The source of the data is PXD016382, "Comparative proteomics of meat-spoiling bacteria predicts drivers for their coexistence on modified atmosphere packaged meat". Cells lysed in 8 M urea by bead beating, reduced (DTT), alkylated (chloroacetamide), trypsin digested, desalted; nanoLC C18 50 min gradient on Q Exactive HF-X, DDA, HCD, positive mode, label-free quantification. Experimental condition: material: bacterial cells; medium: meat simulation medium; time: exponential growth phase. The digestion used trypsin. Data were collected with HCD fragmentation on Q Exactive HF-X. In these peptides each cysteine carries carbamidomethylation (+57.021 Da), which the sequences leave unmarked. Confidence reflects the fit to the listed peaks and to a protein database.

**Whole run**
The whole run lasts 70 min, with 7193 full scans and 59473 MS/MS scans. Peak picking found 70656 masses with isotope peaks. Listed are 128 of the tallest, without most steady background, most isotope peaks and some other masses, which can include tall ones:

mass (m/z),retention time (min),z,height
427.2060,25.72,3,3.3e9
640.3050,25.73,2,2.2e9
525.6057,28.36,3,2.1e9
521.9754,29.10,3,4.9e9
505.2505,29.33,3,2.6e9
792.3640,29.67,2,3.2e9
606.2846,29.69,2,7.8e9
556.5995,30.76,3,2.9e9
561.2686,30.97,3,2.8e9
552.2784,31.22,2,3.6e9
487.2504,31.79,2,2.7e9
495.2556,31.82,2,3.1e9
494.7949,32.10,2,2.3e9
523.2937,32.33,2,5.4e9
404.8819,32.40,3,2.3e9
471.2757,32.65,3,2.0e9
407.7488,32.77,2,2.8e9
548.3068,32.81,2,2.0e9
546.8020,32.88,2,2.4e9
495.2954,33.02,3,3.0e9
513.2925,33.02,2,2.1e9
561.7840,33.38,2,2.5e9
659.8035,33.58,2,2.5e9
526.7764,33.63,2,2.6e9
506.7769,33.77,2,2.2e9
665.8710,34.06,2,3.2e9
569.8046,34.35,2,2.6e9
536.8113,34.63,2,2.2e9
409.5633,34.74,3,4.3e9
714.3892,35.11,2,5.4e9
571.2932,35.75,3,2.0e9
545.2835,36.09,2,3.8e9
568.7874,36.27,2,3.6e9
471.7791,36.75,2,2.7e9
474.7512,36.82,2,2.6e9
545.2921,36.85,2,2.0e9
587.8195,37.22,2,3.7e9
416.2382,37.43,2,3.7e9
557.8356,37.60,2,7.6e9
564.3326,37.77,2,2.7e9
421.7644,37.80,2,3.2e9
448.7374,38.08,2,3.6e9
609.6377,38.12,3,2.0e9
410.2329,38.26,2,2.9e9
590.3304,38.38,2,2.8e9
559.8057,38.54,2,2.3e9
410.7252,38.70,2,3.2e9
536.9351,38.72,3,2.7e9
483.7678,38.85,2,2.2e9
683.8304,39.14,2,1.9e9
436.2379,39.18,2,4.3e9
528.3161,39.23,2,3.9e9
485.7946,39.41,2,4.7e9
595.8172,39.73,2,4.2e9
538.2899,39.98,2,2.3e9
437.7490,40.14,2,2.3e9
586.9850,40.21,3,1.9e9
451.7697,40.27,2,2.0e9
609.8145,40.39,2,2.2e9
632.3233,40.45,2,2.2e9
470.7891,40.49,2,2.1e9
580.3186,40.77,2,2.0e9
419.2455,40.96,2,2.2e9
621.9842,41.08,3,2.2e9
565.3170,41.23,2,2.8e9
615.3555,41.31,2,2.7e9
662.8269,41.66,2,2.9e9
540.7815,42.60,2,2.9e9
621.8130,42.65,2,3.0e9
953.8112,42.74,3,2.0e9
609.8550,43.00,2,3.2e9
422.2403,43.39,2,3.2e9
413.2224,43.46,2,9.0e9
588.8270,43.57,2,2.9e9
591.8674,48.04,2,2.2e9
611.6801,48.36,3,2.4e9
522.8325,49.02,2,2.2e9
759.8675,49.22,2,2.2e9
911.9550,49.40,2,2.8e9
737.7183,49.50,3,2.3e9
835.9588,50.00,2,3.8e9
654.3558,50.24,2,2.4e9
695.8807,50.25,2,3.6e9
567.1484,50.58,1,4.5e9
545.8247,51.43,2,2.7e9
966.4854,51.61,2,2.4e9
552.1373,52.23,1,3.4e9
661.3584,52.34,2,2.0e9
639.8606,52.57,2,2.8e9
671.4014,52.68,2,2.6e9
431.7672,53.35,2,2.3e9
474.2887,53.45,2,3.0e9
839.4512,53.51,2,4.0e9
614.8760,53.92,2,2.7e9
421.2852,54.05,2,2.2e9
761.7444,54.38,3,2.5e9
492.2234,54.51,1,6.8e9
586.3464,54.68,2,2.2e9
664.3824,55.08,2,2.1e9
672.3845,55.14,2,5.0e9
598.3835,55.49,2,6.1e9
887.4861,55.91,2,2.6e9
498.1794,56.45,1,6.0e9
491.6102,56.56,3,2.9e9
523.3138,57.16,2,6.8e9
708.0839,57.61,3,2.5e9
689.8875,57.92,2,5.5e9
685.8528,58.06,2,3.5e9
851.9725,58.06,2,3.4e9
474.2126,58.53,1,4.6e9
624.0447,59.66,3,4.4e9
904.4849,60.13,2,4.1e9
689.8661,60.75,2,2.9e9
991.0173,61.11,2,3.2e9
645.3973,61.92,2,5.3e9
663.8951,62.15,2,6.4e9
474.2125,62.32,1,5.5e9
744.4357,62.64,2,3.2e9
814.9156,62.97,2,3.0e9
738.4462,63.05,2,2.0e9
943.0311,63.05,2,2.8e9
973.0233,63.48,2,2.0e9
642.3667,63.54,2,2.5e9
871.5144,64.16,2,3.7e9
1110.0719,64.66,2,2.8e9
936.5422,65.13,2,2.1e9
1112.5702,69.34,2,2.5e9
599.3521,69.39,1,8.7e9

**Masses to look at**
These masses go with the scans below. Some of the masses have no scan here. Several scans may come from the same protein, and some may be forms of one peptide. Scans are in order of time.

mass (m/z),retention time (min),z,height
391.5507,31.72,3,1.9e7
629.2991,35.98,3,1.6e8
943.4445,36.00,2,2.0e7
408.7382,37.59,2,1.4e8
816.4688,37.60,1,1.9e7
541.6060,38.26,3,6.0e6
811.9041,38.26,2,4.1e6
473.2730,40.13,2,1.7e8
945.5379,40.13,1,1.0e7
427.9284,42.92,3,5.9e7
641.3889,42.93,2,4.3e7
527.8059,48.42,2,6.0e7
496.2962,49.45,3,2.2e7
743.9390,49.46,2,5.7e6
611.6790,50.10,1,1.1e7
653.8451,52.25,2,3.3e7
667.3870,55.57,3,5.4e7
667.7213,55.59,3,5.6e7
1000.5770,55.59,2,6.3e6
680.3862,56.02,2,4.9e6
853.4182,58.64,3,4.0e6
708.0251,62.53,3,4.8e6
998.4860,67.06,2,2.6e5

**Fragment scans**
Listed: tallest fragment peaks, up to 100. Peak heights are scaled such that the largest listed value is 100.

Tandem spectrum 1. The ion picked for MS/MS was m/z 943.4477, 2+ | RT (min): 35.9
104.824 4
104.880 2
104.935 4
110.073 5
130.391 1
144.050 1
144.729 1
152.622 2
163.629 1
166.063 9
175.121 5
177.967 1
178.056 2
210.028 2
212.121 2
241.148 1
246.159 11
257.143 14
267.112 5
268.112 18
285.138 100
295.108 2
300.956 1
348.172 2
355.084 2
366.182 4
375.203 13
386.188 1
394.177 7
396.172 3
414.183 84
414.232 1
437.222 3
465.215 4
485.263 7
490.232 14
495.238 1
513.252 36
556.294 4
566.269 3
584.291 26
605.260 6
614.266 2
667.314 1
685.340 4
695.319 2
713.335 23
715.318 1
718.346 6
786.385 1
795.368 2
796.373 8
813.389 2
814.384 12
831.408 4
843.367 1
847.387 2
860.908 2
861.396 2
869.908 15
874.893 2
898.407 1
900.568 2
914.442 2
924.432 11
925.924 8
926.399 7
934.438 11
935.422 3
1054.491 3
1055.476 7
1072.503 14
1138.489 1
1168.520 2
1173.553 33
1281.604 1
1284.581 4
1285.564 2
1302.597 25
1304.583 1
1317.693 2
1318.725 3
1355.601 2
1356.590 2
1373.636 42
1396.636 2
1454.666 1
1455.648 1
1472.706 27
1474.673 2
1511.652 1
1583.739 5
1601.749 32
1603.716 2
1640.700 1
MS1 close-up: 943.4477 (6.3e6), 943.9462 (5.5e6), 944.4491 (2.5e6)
Annotated peaks:
| m/z | ion |
|---|---|
| 175.121 | y1 +R |
| 246.159 | y2 +A |
| 375.203 | y3 +E |
| 490.232 | y4 +D |
| 605.260 | y5 +D |
| 718.346 | y6 +L |
| 847.387 | y7 +E |
| 1072.503 | y9 +QP |
| 1173.553 | y10 +T |
| 1302.597 | y11 +E |
| 1373.636 | y12 +A |
| 1472.706 | y13 +V |
| 1601.749 | y14 +E |
| 869.908 | y15^2 +H |
| 285.138 | b2 +FH |
| 414.183 | b3 +E |
| 513.252 | b4 +V |
| 584.291 | b5 +A |
| 713.335 | b6 +E |
| 814.384 | b7 +T |
| 1054.491 | y9-H2O |
| 1055.476 | y9-NH3 |
| 1284.581 | y11-H2O |
| 1285.564 | y11-NH3 |
| 1583.739 | y14-H2O |
| 860.908 | y15-H2O^2 |
| 861.396 | y15-NH3^2 |
| 396.172 | b3-H2O |
| 495.238 | b4-H2O |
| 695.319 | b6-H2O |
| 796.373 | b7-H2O |
| 924.432 | b8-H2O |
| 257.143 | a2 |
| 386.188 | a3 |
| 556.294 | a5 |
| 685.340 | a6 |
| 786.385 | a7 |
| 934.438 | parent-H2O^2 |
| 267.112 | int. HE |
| 348.172 | int. HEV-H2O |
| 366.182 | int. HEV |
| 437.222 | int. HEVA |
| 110.073 | H immonium |
Proposed sequence: FHEVAETQPELDDEAR
P(correct): 0.99
Not ruled out: none
Source protein: Arginine--tRNA ligase (argS, A0AAW8RDA5)

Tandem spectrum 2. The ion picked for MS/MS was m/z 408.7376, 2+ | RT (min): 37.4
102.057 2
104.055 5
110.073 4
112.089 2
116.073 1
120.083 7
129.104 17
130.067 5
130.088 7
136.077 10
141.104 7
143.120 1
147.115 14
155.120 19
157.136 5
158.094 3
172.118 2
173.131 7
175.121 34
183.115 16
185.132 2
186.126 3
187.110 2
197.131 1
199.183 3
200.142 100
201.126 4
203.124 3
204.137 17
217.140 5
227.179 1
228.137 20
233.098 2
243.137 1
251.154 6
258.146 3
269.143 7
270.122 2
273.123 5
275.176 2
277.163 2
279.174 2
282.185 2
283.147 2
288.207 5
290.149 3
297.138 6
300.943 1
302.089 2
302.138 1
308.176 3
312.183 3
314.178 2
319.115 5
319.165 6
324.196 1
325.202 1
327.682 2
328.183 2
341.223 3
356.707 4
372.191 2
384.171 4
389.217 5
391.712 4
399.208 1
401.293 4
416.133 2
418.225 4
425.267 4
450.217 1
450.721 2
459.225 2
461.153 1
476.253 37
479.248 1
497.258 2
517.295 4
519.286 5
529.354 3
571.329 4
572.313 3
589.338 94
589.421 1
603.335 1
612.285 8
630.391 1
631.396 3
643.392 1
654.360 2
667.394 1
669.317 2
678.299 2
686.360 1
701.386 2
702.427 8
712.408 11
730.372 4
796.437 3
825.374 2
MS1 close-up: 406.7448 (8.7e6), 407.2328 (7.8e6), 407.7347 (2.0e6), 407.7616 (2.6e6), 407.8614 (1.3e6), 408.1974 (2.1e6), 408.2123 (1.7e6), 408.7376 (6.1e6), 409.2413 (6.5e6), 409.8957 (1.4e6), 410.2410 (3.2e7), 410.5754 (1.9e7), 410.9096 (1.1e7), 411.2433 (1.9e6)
Annotated peaks:
| m/z | ion |
|---|---|
| 175.121 | y1 +R |
| 290.149 | y2 +D |
| 389.217 | y3 +V |
| 476.253 | y4 +S |
| 589.338 | y5 +L |
| 702.427 | y6 +I |
| 228.137 | b2 +NI |
| 341.223 | b3 +L |
| 158.094 | y1-NH3 |
| 273.123 | y2-NH3 |
| 372.191 | y3-NH3 |
| 459.225 | y4-NH3 |
| 571.329 | y5-H2O |
| 572.313 | y5-NH3 |
| 324.196 | b3-NH3 |
| 200.142 | a2 |
| 173.131 | int. LS-CO |
| 183.115 | int. LS-H2O |
| 187.110 | int. SV |
| 199.183 | int. IL-CO |
| 201.126 | int. LS |
| 227.179 | int. IL |
| 302.138 | int. SVD |
| 112.089 | R-NH3 immonium |
Proposed sequence: NILSVDR
P(correct): 0.99
Not ruled out: none
Source protein: Arginine--tRNA ligase (argS, A0AAW8RDA5)

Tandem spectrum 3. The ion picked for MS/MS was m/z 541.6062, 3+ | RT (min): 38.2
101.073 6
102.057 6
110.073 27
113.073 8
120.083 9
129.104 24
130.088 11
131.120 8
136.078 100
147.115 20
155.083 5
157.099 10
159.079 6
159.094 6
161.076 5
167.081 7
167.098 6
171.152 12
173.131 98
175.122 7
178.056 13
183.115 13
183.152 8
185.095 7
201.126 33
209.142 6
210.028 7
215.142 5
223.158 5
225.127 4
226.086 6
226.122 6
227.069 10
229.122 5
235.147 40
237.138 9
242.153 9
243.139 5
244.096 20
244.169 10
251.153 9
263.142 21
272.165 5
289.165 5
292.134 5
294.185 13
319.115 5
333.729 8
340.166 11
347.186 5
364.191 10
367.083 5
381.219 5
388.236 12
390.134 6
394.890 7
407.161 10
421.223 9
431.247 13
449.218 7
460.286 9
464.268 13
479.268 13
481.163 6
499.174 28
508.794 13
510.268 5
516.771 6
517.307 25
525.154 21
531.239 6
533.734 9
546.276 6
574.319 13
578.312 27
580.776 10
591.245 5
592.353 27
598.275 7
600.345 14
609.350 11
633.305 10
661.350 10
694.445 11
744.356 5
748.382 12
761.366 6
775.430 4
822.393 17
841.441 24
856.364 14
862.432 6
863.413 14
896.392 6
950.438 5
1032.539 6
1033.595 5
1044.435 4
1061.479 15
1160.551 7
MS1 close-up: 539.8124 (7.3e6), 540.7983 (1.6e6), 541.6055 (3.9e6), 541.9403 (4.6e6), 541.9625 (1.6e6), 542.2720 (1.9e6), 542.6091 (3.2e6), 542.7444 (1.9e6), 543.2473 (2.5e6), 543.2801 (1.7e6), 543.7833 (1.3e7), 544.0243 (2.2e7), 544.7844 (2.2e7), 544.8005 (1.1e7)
Annotated peaks:
| m/z | ion |
|---|---|
| 147.115 | y1 +K |
| 294.185 | y2 +F |
| 431.247 | y3 +H |
| 546.276 | y4 +N[Deamidated] |
| 633.305 | y5 +S |
| 761.366 | y6 +Q |
| 1061.479 | y9 +GNE |
| 531.239 | y9^2 |
| 1160.551 | y10 +V |
| 580.776 | y10^2 |
| 201.126 | b2 +SL |
| 364.191 | b3 +Y |
| 862.432 | b8 |
| 129.104 | y1-H2O |
| 130.088 | y1-NH3 |
| 183.115 | b2-H2O |
| 173.131 | a2 |
| 101.073 | Q immonium |
| 102.057 | E immonium |
| 110.073 | H immonium |
| 120.083 | F immonium |
| 136.078 | Y immonium |
Proposed sequence: SLYVVGNEQSN[Deamidated]HFK
P(correct): 0.99
Not ruled out: none
Source protein: Arginine--tRNA ligase (argS, A0AAW8RDA5)

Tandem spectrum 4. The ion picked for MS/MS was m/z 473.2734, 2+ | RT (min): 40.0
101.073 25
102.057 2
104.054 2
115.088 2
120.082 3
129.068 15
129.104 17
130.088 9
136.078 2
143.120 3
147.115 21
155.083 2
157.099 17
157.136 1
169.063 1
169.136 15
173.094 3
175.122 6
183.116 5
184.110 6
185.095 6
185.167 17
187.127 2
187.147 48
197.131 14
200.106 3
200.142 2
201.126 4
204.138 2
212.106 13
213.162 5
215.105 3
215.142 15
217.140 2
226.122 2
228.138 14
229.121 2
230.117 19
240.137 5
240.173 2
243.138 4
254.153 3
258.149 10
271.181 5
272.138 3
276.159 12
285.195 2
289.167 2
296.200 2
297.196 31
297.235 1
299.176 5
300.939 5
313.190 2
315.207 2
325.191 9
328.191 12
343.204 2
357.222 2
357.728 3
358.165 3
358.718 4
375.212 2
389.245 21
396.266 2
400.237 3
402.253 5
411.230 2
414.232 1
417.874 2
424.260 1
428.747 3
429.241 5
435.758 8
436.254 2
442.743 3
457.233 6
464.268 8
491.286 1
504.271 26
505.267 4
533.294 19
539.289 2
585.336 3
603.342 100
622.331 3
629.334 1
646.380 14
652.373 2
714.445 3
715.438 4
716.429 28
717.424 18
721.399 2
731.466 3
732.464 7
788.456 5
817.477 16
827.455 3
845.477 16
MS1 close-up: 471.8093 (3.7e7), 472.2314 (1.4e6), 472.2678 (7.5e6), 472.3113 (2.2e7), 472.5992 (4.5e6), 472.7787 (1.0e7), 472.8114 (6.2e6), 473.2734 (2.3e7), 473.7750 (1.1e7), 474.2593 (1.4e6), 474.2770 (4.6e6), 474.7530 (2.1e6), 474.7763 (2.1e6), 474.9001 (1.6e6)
Annotated peaks:
| m/z | ion |
|---|---|
| 147.115 | y1 +K |
| 276.159 | y2 +E |
| 389.245 | y3 +L |
| 504.271 | y4 +D |
| 603.342 | y5 +V |
| 716.429 | y6 +I |
| 358.718 | y6^2 |
| 817.477 | y7 +T |
| 129.068 | b2 +GA |
| 230.117 | b3 +T |
| 343.204 | b4 +I |
| 129.104 | y1-H2O |
| 130.088 | y1-NH3 |
| 258.149 | y2-H2O |
| 585.336 | y5-H2O |
| 400.237 | y7-H2O^2 |
| 435.758 | y8-H2O^2 |
| 212.106 | b3-H2O |
| 325.191 | b4-H2O |
| 424.260 | b5-H2O |
| 539.289 | b6-H2O |
| 652.373 | b7-H2O |
| 101.073 | a2 |
| 315.207 | a4 |
| 464.268 | parent-H2O^2 |
| 155.083 | int. AT-H2O |
| 173.094 | int. AT |
| 185.167 | int. IV-CO |
| 187.147 | int. TI-CO |
| 197.131 | int. TI-H2O |
| 201.126 | int. DL-CO |
| 213.162 | int. IV |
| 215.105 | int. VD |
| 215.142 | int. TI |
| 229.121 | int. DL |
| 243.138 | int. LE |
| 328.191 | int. IVD |
| 358.165 | int. DLE |
| 429.241 | int. TIVD |
| 457.233 | int. VDLE |
| 102.057 | E immonium |
Proposed sequence: GATIVDLEK
P(correct): 0.99
Not ruled out: none
Source protein: Arginine--tRNA ligase (argS, A0AAW8RDA5)

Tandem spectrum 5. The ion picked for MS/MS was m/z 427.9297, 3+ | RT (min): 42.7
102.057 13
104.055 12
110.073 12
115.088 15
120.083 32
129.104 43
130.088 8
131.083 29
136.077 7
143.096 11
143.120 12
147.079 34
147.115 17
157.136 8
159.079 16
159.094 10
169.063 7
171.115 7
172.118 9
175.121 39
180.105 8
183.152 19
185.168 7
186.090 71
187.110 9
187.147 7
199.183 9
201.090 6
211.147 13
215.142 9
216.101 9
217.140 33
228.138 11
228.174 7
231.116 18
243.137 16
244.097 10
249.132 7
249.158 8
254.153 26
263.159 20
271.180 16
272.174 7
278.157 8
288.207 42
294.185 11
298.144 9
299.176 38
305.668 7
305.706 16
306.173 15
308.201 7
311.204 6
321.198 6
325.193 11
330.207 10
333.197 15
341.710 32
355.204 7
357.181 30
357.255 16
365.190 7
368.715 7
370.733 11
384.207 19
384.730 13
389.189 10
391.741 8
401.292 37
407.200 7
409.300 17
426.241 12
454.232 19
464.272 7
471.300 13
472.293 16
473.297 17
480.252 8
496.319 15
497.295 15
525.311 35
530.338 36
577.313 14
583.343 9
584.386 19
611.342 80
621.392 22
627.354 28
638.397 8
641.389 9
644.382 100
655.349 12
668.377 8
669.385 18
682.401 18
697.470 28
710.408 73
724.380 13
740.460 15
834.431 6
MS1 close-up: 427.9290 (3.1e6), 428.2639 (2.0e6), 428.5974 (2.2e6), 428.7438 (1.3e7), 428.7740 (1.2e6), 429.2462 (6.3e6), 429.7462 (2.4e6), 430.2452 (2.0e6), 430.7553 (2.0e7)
Annotated peaks:
| m/z | ion |
|---|---|
| 175.121 | y1 +R |
| 288.207 | y2 +L |
| 401.292 | y3 +L |
| 530.338 | y4 +E |
| 644.382 | y5 +N |
| 228.174 | b2 +VK |
| 525.311 | b5 +AEP |
| 263.159 | b5^2 |
| 638.397 | b6 +I |
| 271.180 | y2-NH3 |
| 627.354 | y5-NH3 |
| 583.343 | y10-NH3^2 |
| 211.147 | b2-NH3 |
| 254.153 | b5-H2O^2 |
| 641.389 | parent^2 |
| 298.144 | int. AEP |
| 325.193 | int. PIN |
| 357.181 | int. INE |
| 426.241 | int. KAEP |
| 102.057 | E immonium |
Proposed sequence: VKAEPINELLR
P(correct): 0.99
Not ruled out: none
Source protein: Arginine--tRNA ligase (argS, A0AAW8RDA5)

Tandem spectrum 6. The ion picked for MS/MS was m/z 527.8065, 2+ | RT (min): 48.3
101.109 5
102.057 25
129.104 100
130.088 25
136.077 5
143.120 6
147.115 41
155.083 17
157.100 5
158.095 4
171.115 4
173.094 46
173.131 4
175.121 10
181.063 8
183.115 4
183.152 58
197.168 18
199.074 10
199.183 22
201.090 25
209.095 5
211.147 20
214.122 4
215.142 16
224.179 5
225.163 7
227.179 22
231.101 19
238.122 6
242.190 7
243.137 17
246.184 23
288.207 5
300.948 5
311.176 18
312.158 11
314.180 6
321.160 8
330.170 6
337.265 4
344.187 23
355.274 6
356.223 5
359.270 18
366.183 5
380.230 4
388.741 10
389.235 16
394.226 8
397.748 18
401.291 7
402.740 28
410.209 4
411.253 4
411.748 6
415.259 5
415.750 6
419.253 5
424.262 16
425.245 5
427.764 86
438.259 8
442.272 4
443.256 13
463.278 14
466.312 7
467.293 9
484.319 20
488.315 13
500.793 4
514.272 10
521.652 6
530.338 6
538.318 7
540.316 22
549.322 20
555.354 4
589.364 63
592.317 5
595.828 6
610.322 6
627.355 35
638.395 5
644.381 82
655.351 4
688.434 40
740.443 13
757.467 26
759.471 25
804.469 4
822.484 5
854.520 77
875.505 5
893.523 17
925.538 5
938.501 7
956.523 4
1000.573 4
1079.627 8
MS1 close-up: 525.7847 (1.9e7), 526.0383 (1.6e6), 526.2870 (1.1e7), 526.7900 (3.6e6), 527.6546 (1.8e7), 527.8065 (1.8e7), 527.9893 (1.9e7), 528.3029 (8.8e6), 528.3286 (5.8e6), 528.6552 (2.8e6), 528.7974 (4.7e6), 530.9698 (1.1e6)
Compared with scan 5, the neutral mass is about 227.17 Da lighter. The peaks in common include that scan's y1, y2, y3, y4 and y5.
Annotated peaks:
| m/z | ion |
|---|---|
| 175.121 | y1 +R |
| 288.207 | y2 +L |
| 401.291 | y3 +L |
| 530.338 | y4 +E |
| 644.381 | y5 +N |
| 757.467 | y6 +I |
| 854.520 | y7 +P |
| 427.764 | y7^2 |
| 201.090 | b2 +AE |
| 158.095 | y1-NH3 |
| 627.355 | y5-NH3 |
| 314.180 | y5-NH3^2 |
| 740.443 | y6-NH3 |
| 419.253 | y7-NH3^2 |
| 173.094 | a2 |
| 356.223 | int. ELL |
| 102.057 | E immonium |
Proposed sequence: AEPINELLR
P(correct): 0.99
Not ruled out: none
Source protein: Arginine--tRNA ligase (argS, A0AAW8RDA5)

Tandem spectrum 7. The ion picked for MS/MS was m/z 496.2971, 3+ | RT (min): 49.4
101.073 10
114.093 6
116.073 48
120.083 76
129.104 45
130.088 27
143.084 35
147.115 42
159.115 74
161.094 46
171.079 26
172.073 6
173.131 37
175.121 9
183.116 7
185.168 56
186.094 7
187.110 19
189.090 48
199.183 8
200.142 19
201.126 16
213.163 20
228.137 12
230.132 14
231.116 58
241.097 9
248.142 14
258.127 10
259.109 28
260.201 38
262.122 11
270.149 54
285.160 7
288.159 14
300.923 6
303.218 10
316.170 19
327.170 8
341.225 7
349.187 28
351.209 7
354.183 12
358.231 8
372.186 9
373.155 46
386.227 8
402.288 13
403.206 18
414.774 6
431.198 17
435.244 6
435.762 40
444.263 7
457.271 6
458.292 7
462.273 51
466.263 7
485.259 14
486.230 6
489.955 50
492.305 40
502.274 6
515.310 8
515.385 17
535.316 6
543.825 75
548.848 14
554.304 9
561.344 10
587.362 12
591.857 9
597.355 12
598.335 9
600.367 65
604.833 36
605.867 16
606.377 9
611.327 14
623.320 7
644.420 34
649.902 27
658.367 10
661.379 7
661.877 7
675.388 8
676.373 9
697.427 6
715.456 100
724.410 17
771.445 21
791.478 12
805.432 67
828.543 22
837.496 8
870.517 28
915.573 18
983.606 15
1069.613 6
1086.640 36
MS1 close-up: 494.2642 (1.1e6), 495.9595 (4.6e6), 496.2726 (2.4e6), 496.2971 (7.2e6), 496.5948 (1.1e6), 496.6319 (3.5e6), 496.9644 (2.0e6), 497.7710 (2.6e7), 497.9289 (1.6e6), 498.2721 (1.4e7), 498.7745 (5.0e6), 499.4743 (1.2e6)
Annotated peaks:
| m/z | ion |
|---|---|
| 147.115 | y1 +K |
| 303.218 | y2 +R |
| 402.288 | y3 +V |
| 644.420 | y5 +EI |
| 715.456 | y6 +A |
| 358.231 | y6^2 |
| 828.543 | y7 +I |
| 414.774 | y7^2 |
| 915.573 | y8 +S |
| 458.292 | y8^2 |
| 515.310 | y9^2 +N |
| 1086.640 | y10 +G |
| 543.825 | y10^2 |
| 600.367 | y11^2 +I |
| 649.902 | y12^2 +V |
| 189.090 | b2 +ST |
| 288.159 | b3 +V |
| 129.104 | y1-H2O |
| 130.088 | y1-NH3 |
| 1069.613 | y10-NH3 |
| 535.316 | y10-NH3^2 |
| 591.857 | y11-NH3^2 |
| 171.079 | b2-H2O |
| 270.149 | b3-H2O |
| 554.304 | b6-H2O |
| 161.094 | a2 |
| 241.097 | int. GNS-H2O |
| 259.109 | int. GNS |
| 285.160 | int. IGN |
Proposed sequence: STVIGNSIAEIVRK
P(correct): 0.99
Not ruled out: none
Source protein: Arginine--tRNA ligase (argS, A0AAW8RDA5)

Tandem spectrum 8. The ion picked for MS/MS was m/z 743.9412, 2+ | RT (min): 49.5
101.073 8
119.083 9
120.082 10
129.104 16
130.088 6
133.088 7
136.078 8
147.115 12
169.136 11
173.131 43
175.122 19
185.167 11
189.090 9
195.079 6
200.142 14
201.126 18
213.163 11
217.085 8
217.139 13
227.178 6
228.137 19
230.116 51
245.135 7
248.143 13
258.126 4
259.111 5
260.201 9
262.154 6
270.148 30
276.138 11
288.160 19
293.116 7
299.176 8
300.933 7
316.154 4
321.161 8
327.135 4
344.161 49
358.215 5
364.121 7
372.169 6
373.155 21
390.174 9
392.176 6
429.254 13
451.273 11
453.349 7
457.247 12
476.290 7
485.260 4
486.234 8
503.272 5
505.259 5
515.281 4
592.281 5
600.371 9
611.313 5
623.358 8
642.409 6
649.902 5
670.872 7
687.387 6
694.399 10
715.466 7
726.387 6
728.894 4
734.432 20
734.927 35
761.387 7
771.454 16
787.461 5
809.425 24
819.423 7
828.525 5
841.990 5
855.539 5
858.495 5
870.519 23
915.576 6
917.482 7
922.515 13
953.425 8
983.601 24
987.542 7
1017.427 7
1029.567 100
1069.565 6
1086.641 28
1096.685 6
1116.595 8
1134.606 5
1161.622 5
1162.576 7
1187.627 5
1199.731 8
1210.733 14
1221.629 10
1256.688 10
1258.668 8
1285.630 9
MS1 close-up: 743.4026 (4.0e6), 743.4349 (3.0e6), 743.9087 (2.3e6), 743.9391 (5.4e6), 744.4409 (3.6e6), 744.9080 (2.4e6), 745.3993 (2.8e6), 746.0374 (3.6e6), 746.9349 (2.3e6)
Annotated peaks:
| m/z | ion |
|---|---|
| 147.115 | y1 +K |
| 260.201 | y2 +L |
| 642.409 | y5 +RPE |
| 771.454 | y6 +E |
| 870.519 | y7 +V |
| 983.601 | y8 +L |
| 1096.685 | y9 +L |
| 1210.733 | y10 +N |
| 276.138 | b2 +QF |
| 503.272 | b4 +NL |
| 129.104 | y1-H2O |
| 130.088 | y1-NH3 |
| 258.126 | b2-H2O |
| 259.111 | b2-NH3 |
| 372.169 | b3-H2O |
| 373.155 | b3-NH3 |
| 485.260 | b4-H2O |
| 101.073 | a1 |
| 248.143 | a2 |
| 734.432 | parent-H2O^2 |
| 734.927 | parent-NH3^2 |
| 120.082 | F immonium |
Proposed sequence: QFNLLVERPELK selected as M+1
P(correct): 0.90
Not ruled out: none
Source protein: AI-2E family transporter (CKN69_04420, A0A7Z8G6I8)
Likely interfering peptide: TVSEM[Oxidation]IDAFTISR/2 at m/z 743.38, with y1 175.122, b2 201.126, y2 262.154, b3 288.160, y4 476.290, y5 623.358, y6 694.399, y7 809.425, y8 922.515, y11 1285.630

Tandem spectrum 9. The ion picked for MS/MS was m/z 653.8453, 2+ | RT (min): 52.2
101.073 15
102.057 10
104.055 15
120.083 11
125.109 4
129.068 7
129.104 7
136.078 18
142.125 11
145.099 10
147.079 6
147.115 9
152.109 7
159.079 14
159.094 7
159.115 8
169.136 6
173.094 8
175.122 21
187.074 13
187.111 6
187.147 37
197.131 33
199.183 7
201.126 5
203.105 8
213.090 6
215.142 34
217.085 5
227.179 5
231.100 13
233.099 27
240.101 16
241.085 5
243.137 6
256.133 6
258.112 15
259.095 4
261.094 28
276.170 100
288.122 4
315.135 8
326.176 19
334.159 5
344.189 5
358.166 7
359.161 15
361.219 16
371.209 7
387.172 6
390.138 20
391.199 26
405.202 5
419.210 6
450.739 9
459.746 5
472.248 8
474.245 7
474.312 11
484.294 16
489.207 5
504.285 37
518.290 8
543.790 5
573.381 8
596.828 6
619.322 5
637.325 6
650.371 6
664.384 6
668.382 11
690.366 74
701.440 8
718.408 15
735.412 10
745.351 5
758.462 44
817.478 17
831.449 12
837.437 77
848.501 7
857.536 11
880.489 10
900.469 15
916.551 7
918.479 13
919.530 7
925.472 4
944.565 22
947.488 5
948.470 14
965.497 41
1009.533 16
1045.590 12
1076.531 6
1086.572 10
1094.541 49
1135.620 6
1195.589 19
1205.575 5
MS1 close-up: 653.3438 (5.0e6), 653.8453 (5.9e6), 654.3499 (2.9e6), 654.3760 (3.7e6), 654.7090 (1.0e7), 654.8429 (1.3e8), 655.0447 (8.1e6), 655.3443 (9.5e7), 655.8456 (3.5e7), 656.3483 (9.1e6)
Annotated peaks:
| m/z | ion |
|---|---|
| 147.115 | y1 +K |
| 405.202 | y3 +EE |
| 518.290 | y4 +L |
| 718.408 | y6 +SI |
| 817.478 | y7 +V |
| 916.551 | y8 +V |
| 1045.590 | y9 +E |
| 261.094 | b2 +ME |
| 390.138 | b3 +E |
| 489.207 | b4 +V |
| 129.104 | y1-H2O |
| 233.099 | a2 |
| 102.057 | E immonium |
| 104.055 | M immonium |
Proposed sequence: MEEVVSILEEK selected as M+1
P(correct): 0.90
Not ruled out: none
Source protein: Arginine--tRNA ligase (argS, A0AAW8RDA5)

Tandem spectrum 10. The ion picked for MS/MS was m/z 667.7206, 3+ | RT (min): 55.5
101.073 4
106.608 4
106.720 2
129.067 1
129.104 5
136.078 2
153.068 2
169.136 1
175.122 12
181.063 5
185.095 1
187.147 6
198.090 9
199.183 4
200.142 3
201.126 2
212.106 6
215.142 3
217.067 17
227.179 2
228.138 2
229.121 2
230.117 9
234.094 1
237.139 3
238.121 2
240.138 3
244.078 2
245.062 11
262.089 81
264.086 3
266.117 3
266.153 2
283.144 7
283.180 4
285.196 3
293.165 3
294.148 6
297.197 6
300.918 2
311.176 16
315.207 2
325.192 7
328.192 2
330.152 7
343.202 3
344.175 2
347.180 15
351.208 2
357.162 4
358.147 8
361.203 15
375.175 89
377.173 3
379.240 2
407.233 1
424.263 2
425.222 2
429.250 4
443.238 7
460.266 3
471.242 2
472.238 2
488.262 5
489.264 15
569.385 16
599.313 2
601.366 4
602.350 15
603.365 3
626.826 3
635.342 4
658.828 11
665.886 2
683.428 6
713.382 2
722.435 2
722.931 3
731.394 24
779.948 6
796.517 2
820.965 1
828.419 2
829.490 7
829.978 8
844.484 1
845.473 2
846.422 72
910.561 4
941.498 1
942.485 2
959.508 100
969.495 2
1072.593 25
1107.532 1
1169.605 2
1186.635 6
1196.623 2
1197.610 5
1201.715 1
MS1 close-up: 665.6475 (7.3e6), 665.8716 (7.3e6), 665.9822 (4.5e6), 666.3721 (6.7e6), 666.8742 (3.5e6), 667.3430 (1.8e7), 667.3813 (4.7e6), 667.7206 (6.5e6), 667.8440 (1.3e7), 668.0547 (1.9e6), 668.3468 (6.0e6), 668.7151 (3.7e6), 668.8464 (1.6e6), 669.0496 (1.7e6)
Annotated peaks:
| m/z | ion |
|---|---|
| 175.122 | y1 +R |
| 569.385 | y5 |
| 285.196 | y5^2 |
| 683.428 | y6 +N |
| 796.517 | y7 +L |
| 910.561 | y8 +N |
| 1201.715 | y10 +KY |
| 601.366 | y10^2 |
| 665.886 | y11^2 +E |
| 722.435 | y12^2 +L |
| 779.948 | y13^2 +D |
| 129.067 | b2 +GA |
| 230.117 | b3 +T |
| 343.202 | b4 +I |
| 820.965 | y14-NH3^2 |
| 212.106 | b3-H2O |
| 325.192 | b4-H2O |
| 424.263 | b5-H2O |
| 1072.593 | b10-H2O |
| 1186.635 | b11-H2O |
| 101.073 | a2 |
| 315.207 | a4 |
| 136.078 | Y immonium |
| 722.931 | y12^2 isotope |
Proposed sequence: GATIVDLEKYNLNPALIR selected as M+1
P(correct): 0.90
Not ruled out: none
Source protein: Arginine--tRNA ligase (argS, A0AAW8RDA5)

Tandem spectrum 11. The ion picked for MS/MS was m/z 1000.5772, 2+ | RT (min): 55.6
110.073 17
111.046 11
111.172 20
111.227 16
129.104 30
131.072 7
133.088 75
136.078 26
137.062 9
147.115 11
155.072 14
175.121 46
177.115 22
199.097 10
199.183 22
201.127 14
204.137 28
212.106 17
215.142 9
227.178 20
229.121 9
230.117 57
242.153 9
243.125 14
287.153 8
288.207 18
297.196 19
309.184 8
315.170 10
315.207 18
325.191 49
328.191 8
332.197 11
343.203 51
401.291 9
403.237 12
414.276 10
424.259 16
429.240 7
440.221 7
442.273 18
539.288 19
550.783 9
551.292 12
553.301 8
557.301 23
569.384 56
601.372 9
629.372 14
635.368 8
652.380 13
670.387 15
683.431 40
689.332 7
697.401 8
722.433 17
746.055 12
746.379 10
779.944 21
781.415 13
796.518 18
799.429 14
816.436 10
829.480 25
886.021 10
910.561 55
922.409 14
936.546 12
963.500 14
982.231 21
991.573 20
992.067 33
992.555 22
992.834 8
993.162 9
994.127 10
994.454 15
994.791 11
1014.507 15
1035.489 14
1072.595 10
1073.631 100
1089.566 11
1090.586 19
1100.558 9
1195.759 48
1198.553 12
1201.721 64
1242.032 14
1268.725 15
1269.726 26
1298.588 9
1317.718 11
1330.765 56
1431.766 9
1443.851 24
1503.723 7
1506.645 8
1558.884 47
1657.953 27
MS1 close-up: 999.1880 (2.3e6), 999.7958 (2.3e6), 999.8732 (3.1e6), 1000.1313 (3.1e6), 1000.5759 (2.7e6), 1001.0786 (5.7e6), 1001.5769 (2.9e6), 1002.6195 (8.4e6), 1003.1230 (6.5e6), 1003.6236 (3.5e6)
Against scan 4, the neutral mass is about 1054.61 Da heavier. Recurring here: scan 4's b3 and b4. Moved by the same mass: scan 4's y1 to 1201.721 (y10 here), y2 to 1330.765 (y11 here), y3 to 1443.851 (y12 here), y4 to 1558.884 (y13 here), y5 to 1657.953 (y14 here).
Annotated peaks:
| m/z | ion |
|---|---|
| 175.121 | y1 +R |
| 288.207 | y2 +I |
| 401.291 | y3 +L |
| 569.384 | y5 +PA |
| 683.431 | y6 +N |
| 796.518 | y7 +L |
| 910.561 | y8 +N |
| 1073.631 | y9 +Y |
| 1201.721 | y10 +K |
| 1330.765 | y11 +E |
| 1443.851 | y12 +L |
| 722.433 | y12^2 |
| 1558.884 | y13 +D |
| 779.944 | y13^2 |
| 1657.953 | y14 +V |
| 829.480 | y14^2 |
| 886.021 | y15^2 +I |
| 936.546 | y16^2 +T |
| 230.117 | b3 +GAT |
| 343.203 | b4 +I |
| 442.273 | b5 +V |
| 557.301 | b6 +D |
| 670.387 | b7 +L |
| 799.429 | b8 +E |
| 1090.586 | b10 +KY |
| 1317.718 | b12 +NL |
| 1431.766 | b13 +N |
| 212.106 | b3-H2O |
| 325.191 | b4-H2O |
| 424.259 | b5-H2O |
| 539.288 | b6-H2O |
| 652.380 | b7-H2O |
| 781.415 | b8-H2O |
| 315.207 | a4 |
| 414.276 | a5 |
| 991.573 | parent-H2O^2 |
| 992.067 | parent-NH3^2 |
| 199.183 | int. LI-CO |
| 201.127 | int. DL-CO |
| 215.142 | int. TI |
| 227.178 | int. LI |
| 229.121 | int. DL |
| 328.191 | int. IVD |
| 429.240 | int. TIVD |
| 136.078 | Y immonium |
Proposed sequence: GATIVDLEKYNLNPALIR
P(correct): 0.99
Not ruled out: none
Source protein: Arginine--tRNA ligase (argS, A0AAW8RDA5)

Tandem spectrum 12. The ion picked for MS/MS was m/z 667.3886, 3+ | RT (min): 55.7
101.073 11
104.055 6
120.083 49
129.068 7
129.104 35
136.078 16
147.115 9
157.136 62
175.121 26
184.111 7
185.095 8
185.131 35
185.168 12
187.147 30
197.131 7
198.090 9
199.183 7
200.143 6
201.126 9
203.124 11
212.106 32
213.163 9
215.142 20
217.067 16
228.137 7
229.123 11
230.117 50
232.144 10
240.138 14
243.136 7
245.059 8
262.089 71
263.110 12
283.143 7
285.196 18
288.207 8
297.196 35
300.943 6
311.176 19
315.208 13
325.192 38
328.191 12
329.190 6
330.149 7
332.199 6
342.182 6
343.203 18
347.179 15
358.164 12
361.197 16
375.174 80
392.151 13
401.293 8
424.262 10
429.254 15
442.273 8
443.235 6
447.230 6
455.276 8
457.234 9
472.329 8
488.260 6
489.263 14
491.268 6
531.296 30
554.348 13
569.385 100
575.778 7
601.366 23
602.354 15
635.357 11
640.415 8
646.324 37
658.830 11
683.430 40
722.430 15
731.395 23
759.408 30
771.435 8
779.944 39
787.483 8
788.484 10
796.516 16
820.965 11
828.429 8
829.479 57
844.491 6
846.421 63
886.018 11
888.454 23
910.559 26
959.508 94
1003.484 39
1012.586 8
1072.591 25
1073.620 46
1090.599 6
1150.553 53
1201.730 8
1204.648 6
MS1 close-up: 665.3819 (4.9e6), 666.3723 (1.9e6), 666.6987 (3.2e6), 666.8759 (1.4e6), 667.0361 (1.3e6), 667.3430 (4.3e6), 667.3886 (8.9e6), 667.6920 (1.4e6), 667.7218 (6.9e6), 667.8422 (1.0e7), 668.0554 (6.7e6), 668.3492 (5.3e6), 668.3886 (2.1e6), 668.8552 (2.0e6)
The same neutral mass as scan 11, in a different charge state and at about the same time. The peaks in common include scan 11's y7, y8, y9, y10, y12^2, y13^2, y14^2 and y15^2.
Annotated peaks:
| m/z | ion |
|---|---|
| 175.121 | y1 +R |
| 288.207 | y2 +I |
| 401.293 | y3 +L |
| 472.329 | y4 +A |
| 569.385 | y5 +P |
| 285.196 | y5^2 |
| 683.430 | y6 +N |
| 796.516 | y7 +L |
| 910.559 | y8 +N |
| 1073.620 | y9 +Y |
| 1201.730 | y10 +K |
| 601.366 | y10^2 |
| 722.430 | y12^2 +LE |
| 779.944 | y13^2 +D |
| 829.479 | y14^2 +V |
| 886.018 | y15^2 +I |
| 129.068 | b2 +GA |
| 230.117 | b3 +T |
| 343.203 | b4 +I |
| 442.273 | b5 +V |
| 1090.599 | b10 |
| 1204.648 | b11 +N |
| 771.435 | y13-NH3^2 |
| 820.965 | y14-NH3^2 |
| 212.106 | b3-H2O |
| 325.192 | b4-H2O |
| 424.262 | b5-H2O |
| 1072.591 | b10-H2O |
| 101.073 | a2 |
| 315.208 | a4 |
| 283.143 | int. NPA |
| 328.191 | int. IVD |
| 342.182 | int. NLN |
| 358.164 | int. DLE |
| 457.234 | int. VDLE |
| 136.078 | Y immonium |
Proposed sequence: GATIVDLEKYNLNPALIR
P(correct): 0.99
Not ruled out: none
Source protein: Arginine--tRNA ligase (argS, A0AAW8RDA5)
Likely interfering peptide: AIFDELDGLEGR/2 at m/z 667.84, with b2 185.131, y2 232.144, b3 332.199, b4 447.230, y5 531.296, y6 646.324, y7 759.408, y8 888.454, y9 1003.484, y10 1150.553

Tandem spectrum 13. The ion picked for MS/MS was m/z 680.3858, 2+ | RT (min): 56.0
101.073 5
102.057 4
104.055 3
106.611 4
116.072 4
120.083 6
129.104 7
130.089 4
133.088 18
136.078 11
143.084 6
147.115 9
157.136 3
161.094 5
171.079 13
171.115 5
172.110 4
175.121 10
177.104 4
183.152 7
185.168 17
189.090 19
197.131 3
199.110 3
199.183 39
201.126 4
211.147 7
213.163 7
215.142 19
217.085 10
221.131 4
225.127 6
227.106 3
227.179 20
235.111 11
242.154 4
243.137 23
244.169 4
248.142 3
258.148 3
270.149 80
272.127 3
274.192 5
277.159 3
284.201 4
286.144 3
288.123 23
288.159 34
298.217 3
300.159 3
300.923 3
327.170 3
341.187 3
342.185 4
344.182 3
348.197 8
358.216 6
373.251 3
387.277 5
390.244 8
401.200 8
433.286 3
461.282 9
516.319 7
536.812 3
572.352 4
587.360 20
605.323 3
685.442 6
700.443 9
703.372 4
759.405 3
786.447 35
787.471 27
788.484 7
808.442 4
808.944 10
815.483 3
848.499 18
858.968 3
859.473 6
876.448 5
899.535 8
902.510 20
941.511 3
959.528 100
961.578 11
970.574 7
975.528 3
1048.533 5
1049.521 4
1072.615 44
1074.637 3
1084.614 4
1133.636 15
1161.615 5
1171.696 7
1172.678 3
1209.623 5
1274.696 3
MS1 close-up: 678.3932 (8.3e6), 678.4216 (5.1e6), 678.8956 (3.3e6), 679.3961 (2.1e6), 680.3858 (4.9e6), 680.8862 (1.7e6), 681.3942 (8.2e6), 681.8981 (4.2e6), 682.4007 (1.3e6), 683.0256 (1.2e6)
Compared with scan 7, the neutral mass is about 127.11 Da lighter. The peaks in common include scan 7's b2 and b3. Shifted by that mass, divided by the ion's charge: scan 7's y10 to 959.528 (y9 here), y11^2 to 536.812 (y10^2 here).
Annotated peaks:
| m/z | ion |
|---|---|
| 175.121 | y1 +R |
| 274.192 | y2 +V |
| 387.277 | y3 +I |
| 516.319 | y4 +E |
| 587.360 | y5 +A |
| 700.443 | y6 +I |
| 787.471 | y7 +S |
| 902.510 | y8 +N[Deamidated] |
| 959.528 | y9 +G |
| 1072.615 | y10 +I |
| 536.812 | y10^2 |
| 189.090 | b2 +ST |
| 288.159 | b3 +V |
| 941.511 | y9-H2O |
| 171.079 | b2-H2O |
| 270.149 | b3-H2O |
| 161.094 | a2 |
| 171.115 | int. IG |
| 185.168 | int. VI-CO |
| 201.126 | int. TV |
| 213.163 | int. VI |
| 215.142 | int. EI-CO |
| 225.127 | int. EI-H2O |
| 243.137 | int. EI |
| 286.144 | int. IGN[Deamidated] |
| 102.057 | E immonium |
Proposed sequence: STVIGN[Deamidated]SIAEIVR
P(correct): 0.99
Not ruled out: none
Source protein: Arginine--tRNA ligase (argS, A0AAW8RDA5)

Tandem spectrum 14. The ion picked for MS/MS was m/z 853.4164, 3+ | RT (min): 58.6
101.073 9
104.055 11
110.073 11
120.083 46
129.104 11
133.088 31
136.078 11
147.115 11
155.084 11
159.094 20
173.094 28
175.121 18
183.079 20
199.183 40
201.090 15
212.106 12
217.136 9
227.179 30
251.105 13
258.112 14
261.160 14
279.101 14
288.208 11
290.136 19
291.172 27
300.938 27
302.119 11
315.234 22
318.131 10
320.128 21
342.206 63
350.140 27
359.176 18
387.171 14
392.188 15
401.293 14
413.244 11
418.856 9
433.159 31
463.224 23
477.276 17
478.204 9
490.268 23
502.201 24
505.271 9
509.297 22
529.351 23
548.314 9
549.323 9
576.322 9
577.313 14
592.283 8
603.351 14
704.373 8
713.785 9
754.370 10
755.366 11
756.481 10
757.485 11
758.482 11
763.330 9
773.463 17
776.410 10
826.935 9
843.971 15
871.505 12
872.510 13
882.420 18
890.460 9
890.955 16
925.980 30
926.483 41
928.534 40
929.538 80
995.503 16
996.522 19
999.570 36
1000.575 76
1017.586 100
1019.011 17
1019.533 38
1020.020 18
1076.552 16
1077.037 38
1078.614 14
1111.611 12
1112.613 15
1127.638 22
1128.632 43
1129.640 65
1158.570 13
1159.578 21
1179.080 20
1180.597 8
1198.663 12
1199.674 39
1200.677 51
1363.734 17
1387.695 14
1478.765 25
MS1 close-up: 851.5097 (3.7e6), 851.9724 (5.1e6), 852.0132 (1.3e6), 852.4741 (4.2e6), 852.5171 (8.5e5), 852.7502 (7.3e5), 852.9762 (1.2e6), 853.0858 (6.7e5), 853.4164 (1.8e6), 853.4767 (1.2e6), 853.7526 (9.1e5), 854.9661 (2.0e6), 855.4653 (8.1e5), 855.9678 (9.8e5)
Annotated peaks:
| m/z | ion |
|---|---|
| 147.115 | y1 +K |
| 261.160 | y3 +GG |
| 490.268 | y5 +TQ |
| 603.351 | y6 +I |
| 773.463 | y8 +GL |
| 1017.586 | y10 +PF |
| 509.297 | y10^2 |
| 890.460 | y16^2 |
| 925.980 | y17^2 +A |
| 1019.011 | y18^2 +W |
| 201.090 | b2 +EA |
| 258.112 | b3 +G |
| 713.785 | b12^2 |
| 129.104 | y1-H2O |
| 999.570 | y10-H2O |
| 183.079 | b2-H2O |
| 387.171 | b4-H2O |
| 502.201 | b5-H2O |
| 173.094 | a2 |
| 320.128 | int. GFD |
| 101.073 | Q immonium |
| 104.055 | M immonium |
| 110.073 | H immonium |
| 120.083 | F immonium |
| 159.094 | W immonium |
| 890.955 | y16^2 isotope |
| 926.483 | y17^2 isotope |
| 1000.575 | y10-H2O isotope |
Proposed sequence: EAGFDWAEDMHHIPFGLITQGGK selected as M+2
P(correct): 0.99
Not ruled out: none
Source protein: Arginine--tRNA ligase (argS, A0AAW8RDA5)

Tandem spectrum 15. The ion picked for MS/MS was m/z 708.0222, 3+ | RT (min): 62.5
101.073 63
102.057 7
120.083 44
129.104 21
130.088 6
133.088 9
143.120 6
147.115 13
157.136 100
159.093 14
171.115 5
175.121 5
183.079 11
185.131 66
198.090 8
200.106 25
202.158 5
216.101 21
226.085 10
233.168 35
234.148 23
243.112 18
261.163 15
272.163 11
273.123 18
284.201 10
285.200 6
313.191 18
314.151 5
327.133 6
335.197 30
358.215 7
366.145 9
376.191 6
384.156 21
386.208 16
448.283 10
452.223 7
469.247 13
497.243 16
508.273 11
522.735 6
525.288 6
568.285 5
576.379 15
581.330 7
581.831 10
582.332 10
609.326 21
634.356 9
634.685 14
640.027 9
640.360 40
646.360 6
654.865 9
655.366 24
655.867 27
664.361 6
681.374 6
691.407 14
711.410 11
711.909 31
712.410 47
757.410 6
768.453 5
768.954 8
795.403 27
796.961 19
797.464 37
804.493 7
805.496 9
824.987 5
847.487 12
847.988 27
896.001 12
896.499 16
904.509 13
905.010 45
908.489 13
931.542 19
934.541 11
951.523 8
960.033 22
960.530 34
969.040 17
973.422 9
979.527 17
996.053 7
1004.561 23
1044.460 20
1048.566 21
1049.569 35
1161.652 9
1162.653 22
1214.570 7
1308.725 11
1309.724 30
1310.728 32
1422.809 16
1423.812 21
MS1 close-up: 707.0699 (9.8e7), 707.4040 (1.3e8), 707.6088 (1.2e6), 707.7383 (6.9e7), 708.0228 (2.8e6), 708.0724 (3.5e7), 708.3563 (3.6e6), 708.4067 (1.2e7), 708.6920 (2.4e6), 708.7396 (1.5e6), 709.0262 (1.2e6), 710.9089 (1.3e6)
Annotated peaks:
| m/z | ion |
|---|---|
| 175.121 | y1 +R |
| 508.273 | y3 +WF |
| 609.326 | y4 +T |
| 795.403 | y5 +W |
| 908.489 | y6 +L |
| 979.527 | y7 +A |
| 973.422 | b8 |
| 1044.460 | b9 +A |
| 522.735 | b9^2 |
| 1214.570 | b11 +VA |
| 102.057 | E immonium |
| 120.083 | F immonium |
| 159.093 | W immonium |
Proposed sequence: KLEDNDEEAVALWTWFR
P(correct): 0.90
Not ruled out: none
Source protein: Arginine--tRNA ligase (argS, A0AAW8RDA5)
Likely interfering peptide: LAQNTGIIFIDEIDKITSK/3 at m/z 707.07, with y1 147.115, b2 185.131, y2 234.148, b3 313.191, y3 335.197, y4 448.283, y5 576.379, y6 691.407, y7 804.493, y9 1048.566, y10 1161.652, y11 1308.725

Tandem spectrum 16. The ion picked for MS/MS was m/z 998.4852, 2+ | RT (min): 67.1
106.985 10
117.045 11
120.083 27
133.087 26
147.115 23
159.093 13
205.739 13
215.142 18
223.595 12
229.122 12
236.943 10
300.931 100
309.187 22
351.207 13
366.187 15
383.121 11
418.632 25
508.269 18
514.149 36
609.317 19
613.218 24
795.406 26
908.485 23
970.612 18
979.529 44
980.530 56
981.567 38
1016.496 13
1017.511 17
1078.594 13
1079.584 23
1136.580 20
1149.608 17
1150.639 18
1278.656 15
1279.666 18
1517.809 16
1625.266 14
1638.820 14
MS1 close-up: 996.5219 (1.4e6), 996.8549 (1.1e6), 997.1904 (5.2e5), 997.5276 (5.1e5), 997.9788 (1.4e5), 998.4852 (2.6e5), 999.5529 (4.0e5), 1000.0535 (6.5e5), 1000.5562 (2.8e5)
Annotated peaks:
| m/z | ion |
|---|---|
| 508.269 | y3 +WFR |
| 609.317 | y4 +T |
| 795.406 | y5 +W |
| 908.485 | y6 +L |
| 979.529 | y7 +A |
| 1078.594 | y8 +V |
| 1149.608 | y9 +A |
| 1278.656 | y10 +E |
| 215.142 | a2 |
| 120.083 | F immonium |
| 159.093 | W immonium |
| 980.530 | y7 isotope |
| 1279.666 | y10 isotope |
Proposed sequence: LEDNDEEAVALWTWFR selected as M+2
P(correct): 0.98
Not ruled out: none
Source protein: Arginine--tRNA ligase (argS, A0AAW8RDA5)

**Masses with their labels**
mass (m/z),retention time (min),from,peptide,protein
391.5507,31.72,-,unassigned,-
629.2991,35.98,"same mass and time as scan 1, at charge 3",FHEVAETQPELDDEAR,argS
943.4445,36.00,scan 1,FHEVAETQPELDDEAR,argS
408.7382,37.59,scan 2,NILSVDR,argS
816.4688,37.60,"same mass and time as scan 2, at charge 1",NILSVDR,argS
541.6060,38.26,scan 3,SLYVVGNEQSN[Deamidated]HFK,argS
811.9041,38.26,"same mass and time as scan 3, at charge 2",SLYVVGNEQSN[Deamidated]HFK,argS
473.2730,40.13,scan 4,GATIVDLEK,argS
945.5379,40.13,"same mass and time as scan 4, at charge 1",GATIVDLEK,argS
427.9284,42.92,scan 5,VKAEPINELLR,argS
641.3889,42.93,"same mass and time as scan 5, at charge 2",VKAEPINELLR,argS
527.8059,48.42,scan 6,AEPINELLR,argS
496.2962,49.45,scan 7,STVIGNSIAEIVRK,argS
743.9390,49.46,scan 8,QFNLLVERPELK selected as M+1,AI-2E family transporter (A0A7Z8G6I8)
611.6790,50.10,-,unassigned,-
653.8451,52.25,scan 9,MEEVVSILEEK selected as M+1,argS
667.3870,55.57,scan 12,GATIVDLEKYNLNPALIR,argS
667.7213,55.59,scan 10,GATIVDLEKYNLNPALIR selected as M+1,argS
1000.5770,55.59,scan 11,GATIVDLEKYNLNPALIR,argS
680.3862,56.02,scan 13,STVIGN[Deamidated]SIAEIVR,argS
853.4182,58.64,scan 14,EAGFDWAEDMHHIPFGLITQGGK selected as M+2,argS
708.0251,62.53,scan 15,KLEDNDEEAVALWTWFR,argS
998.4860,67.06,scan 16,LEDNDEEAVALWTWFR selected as M+2,argS

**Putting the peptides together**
- Scans 1, 2, 3, 4, 5, 6, 7, 9, 10, 11, 12, 13, 14, 15 and 16: 13 peptides of Arginine--tRNA ligase (argS, A0AAW8RDA5). These scans cover residues 135-148, 182-192, 197-212, 217-233, 264-299, 327-340 and 348-370 of its 563 residues.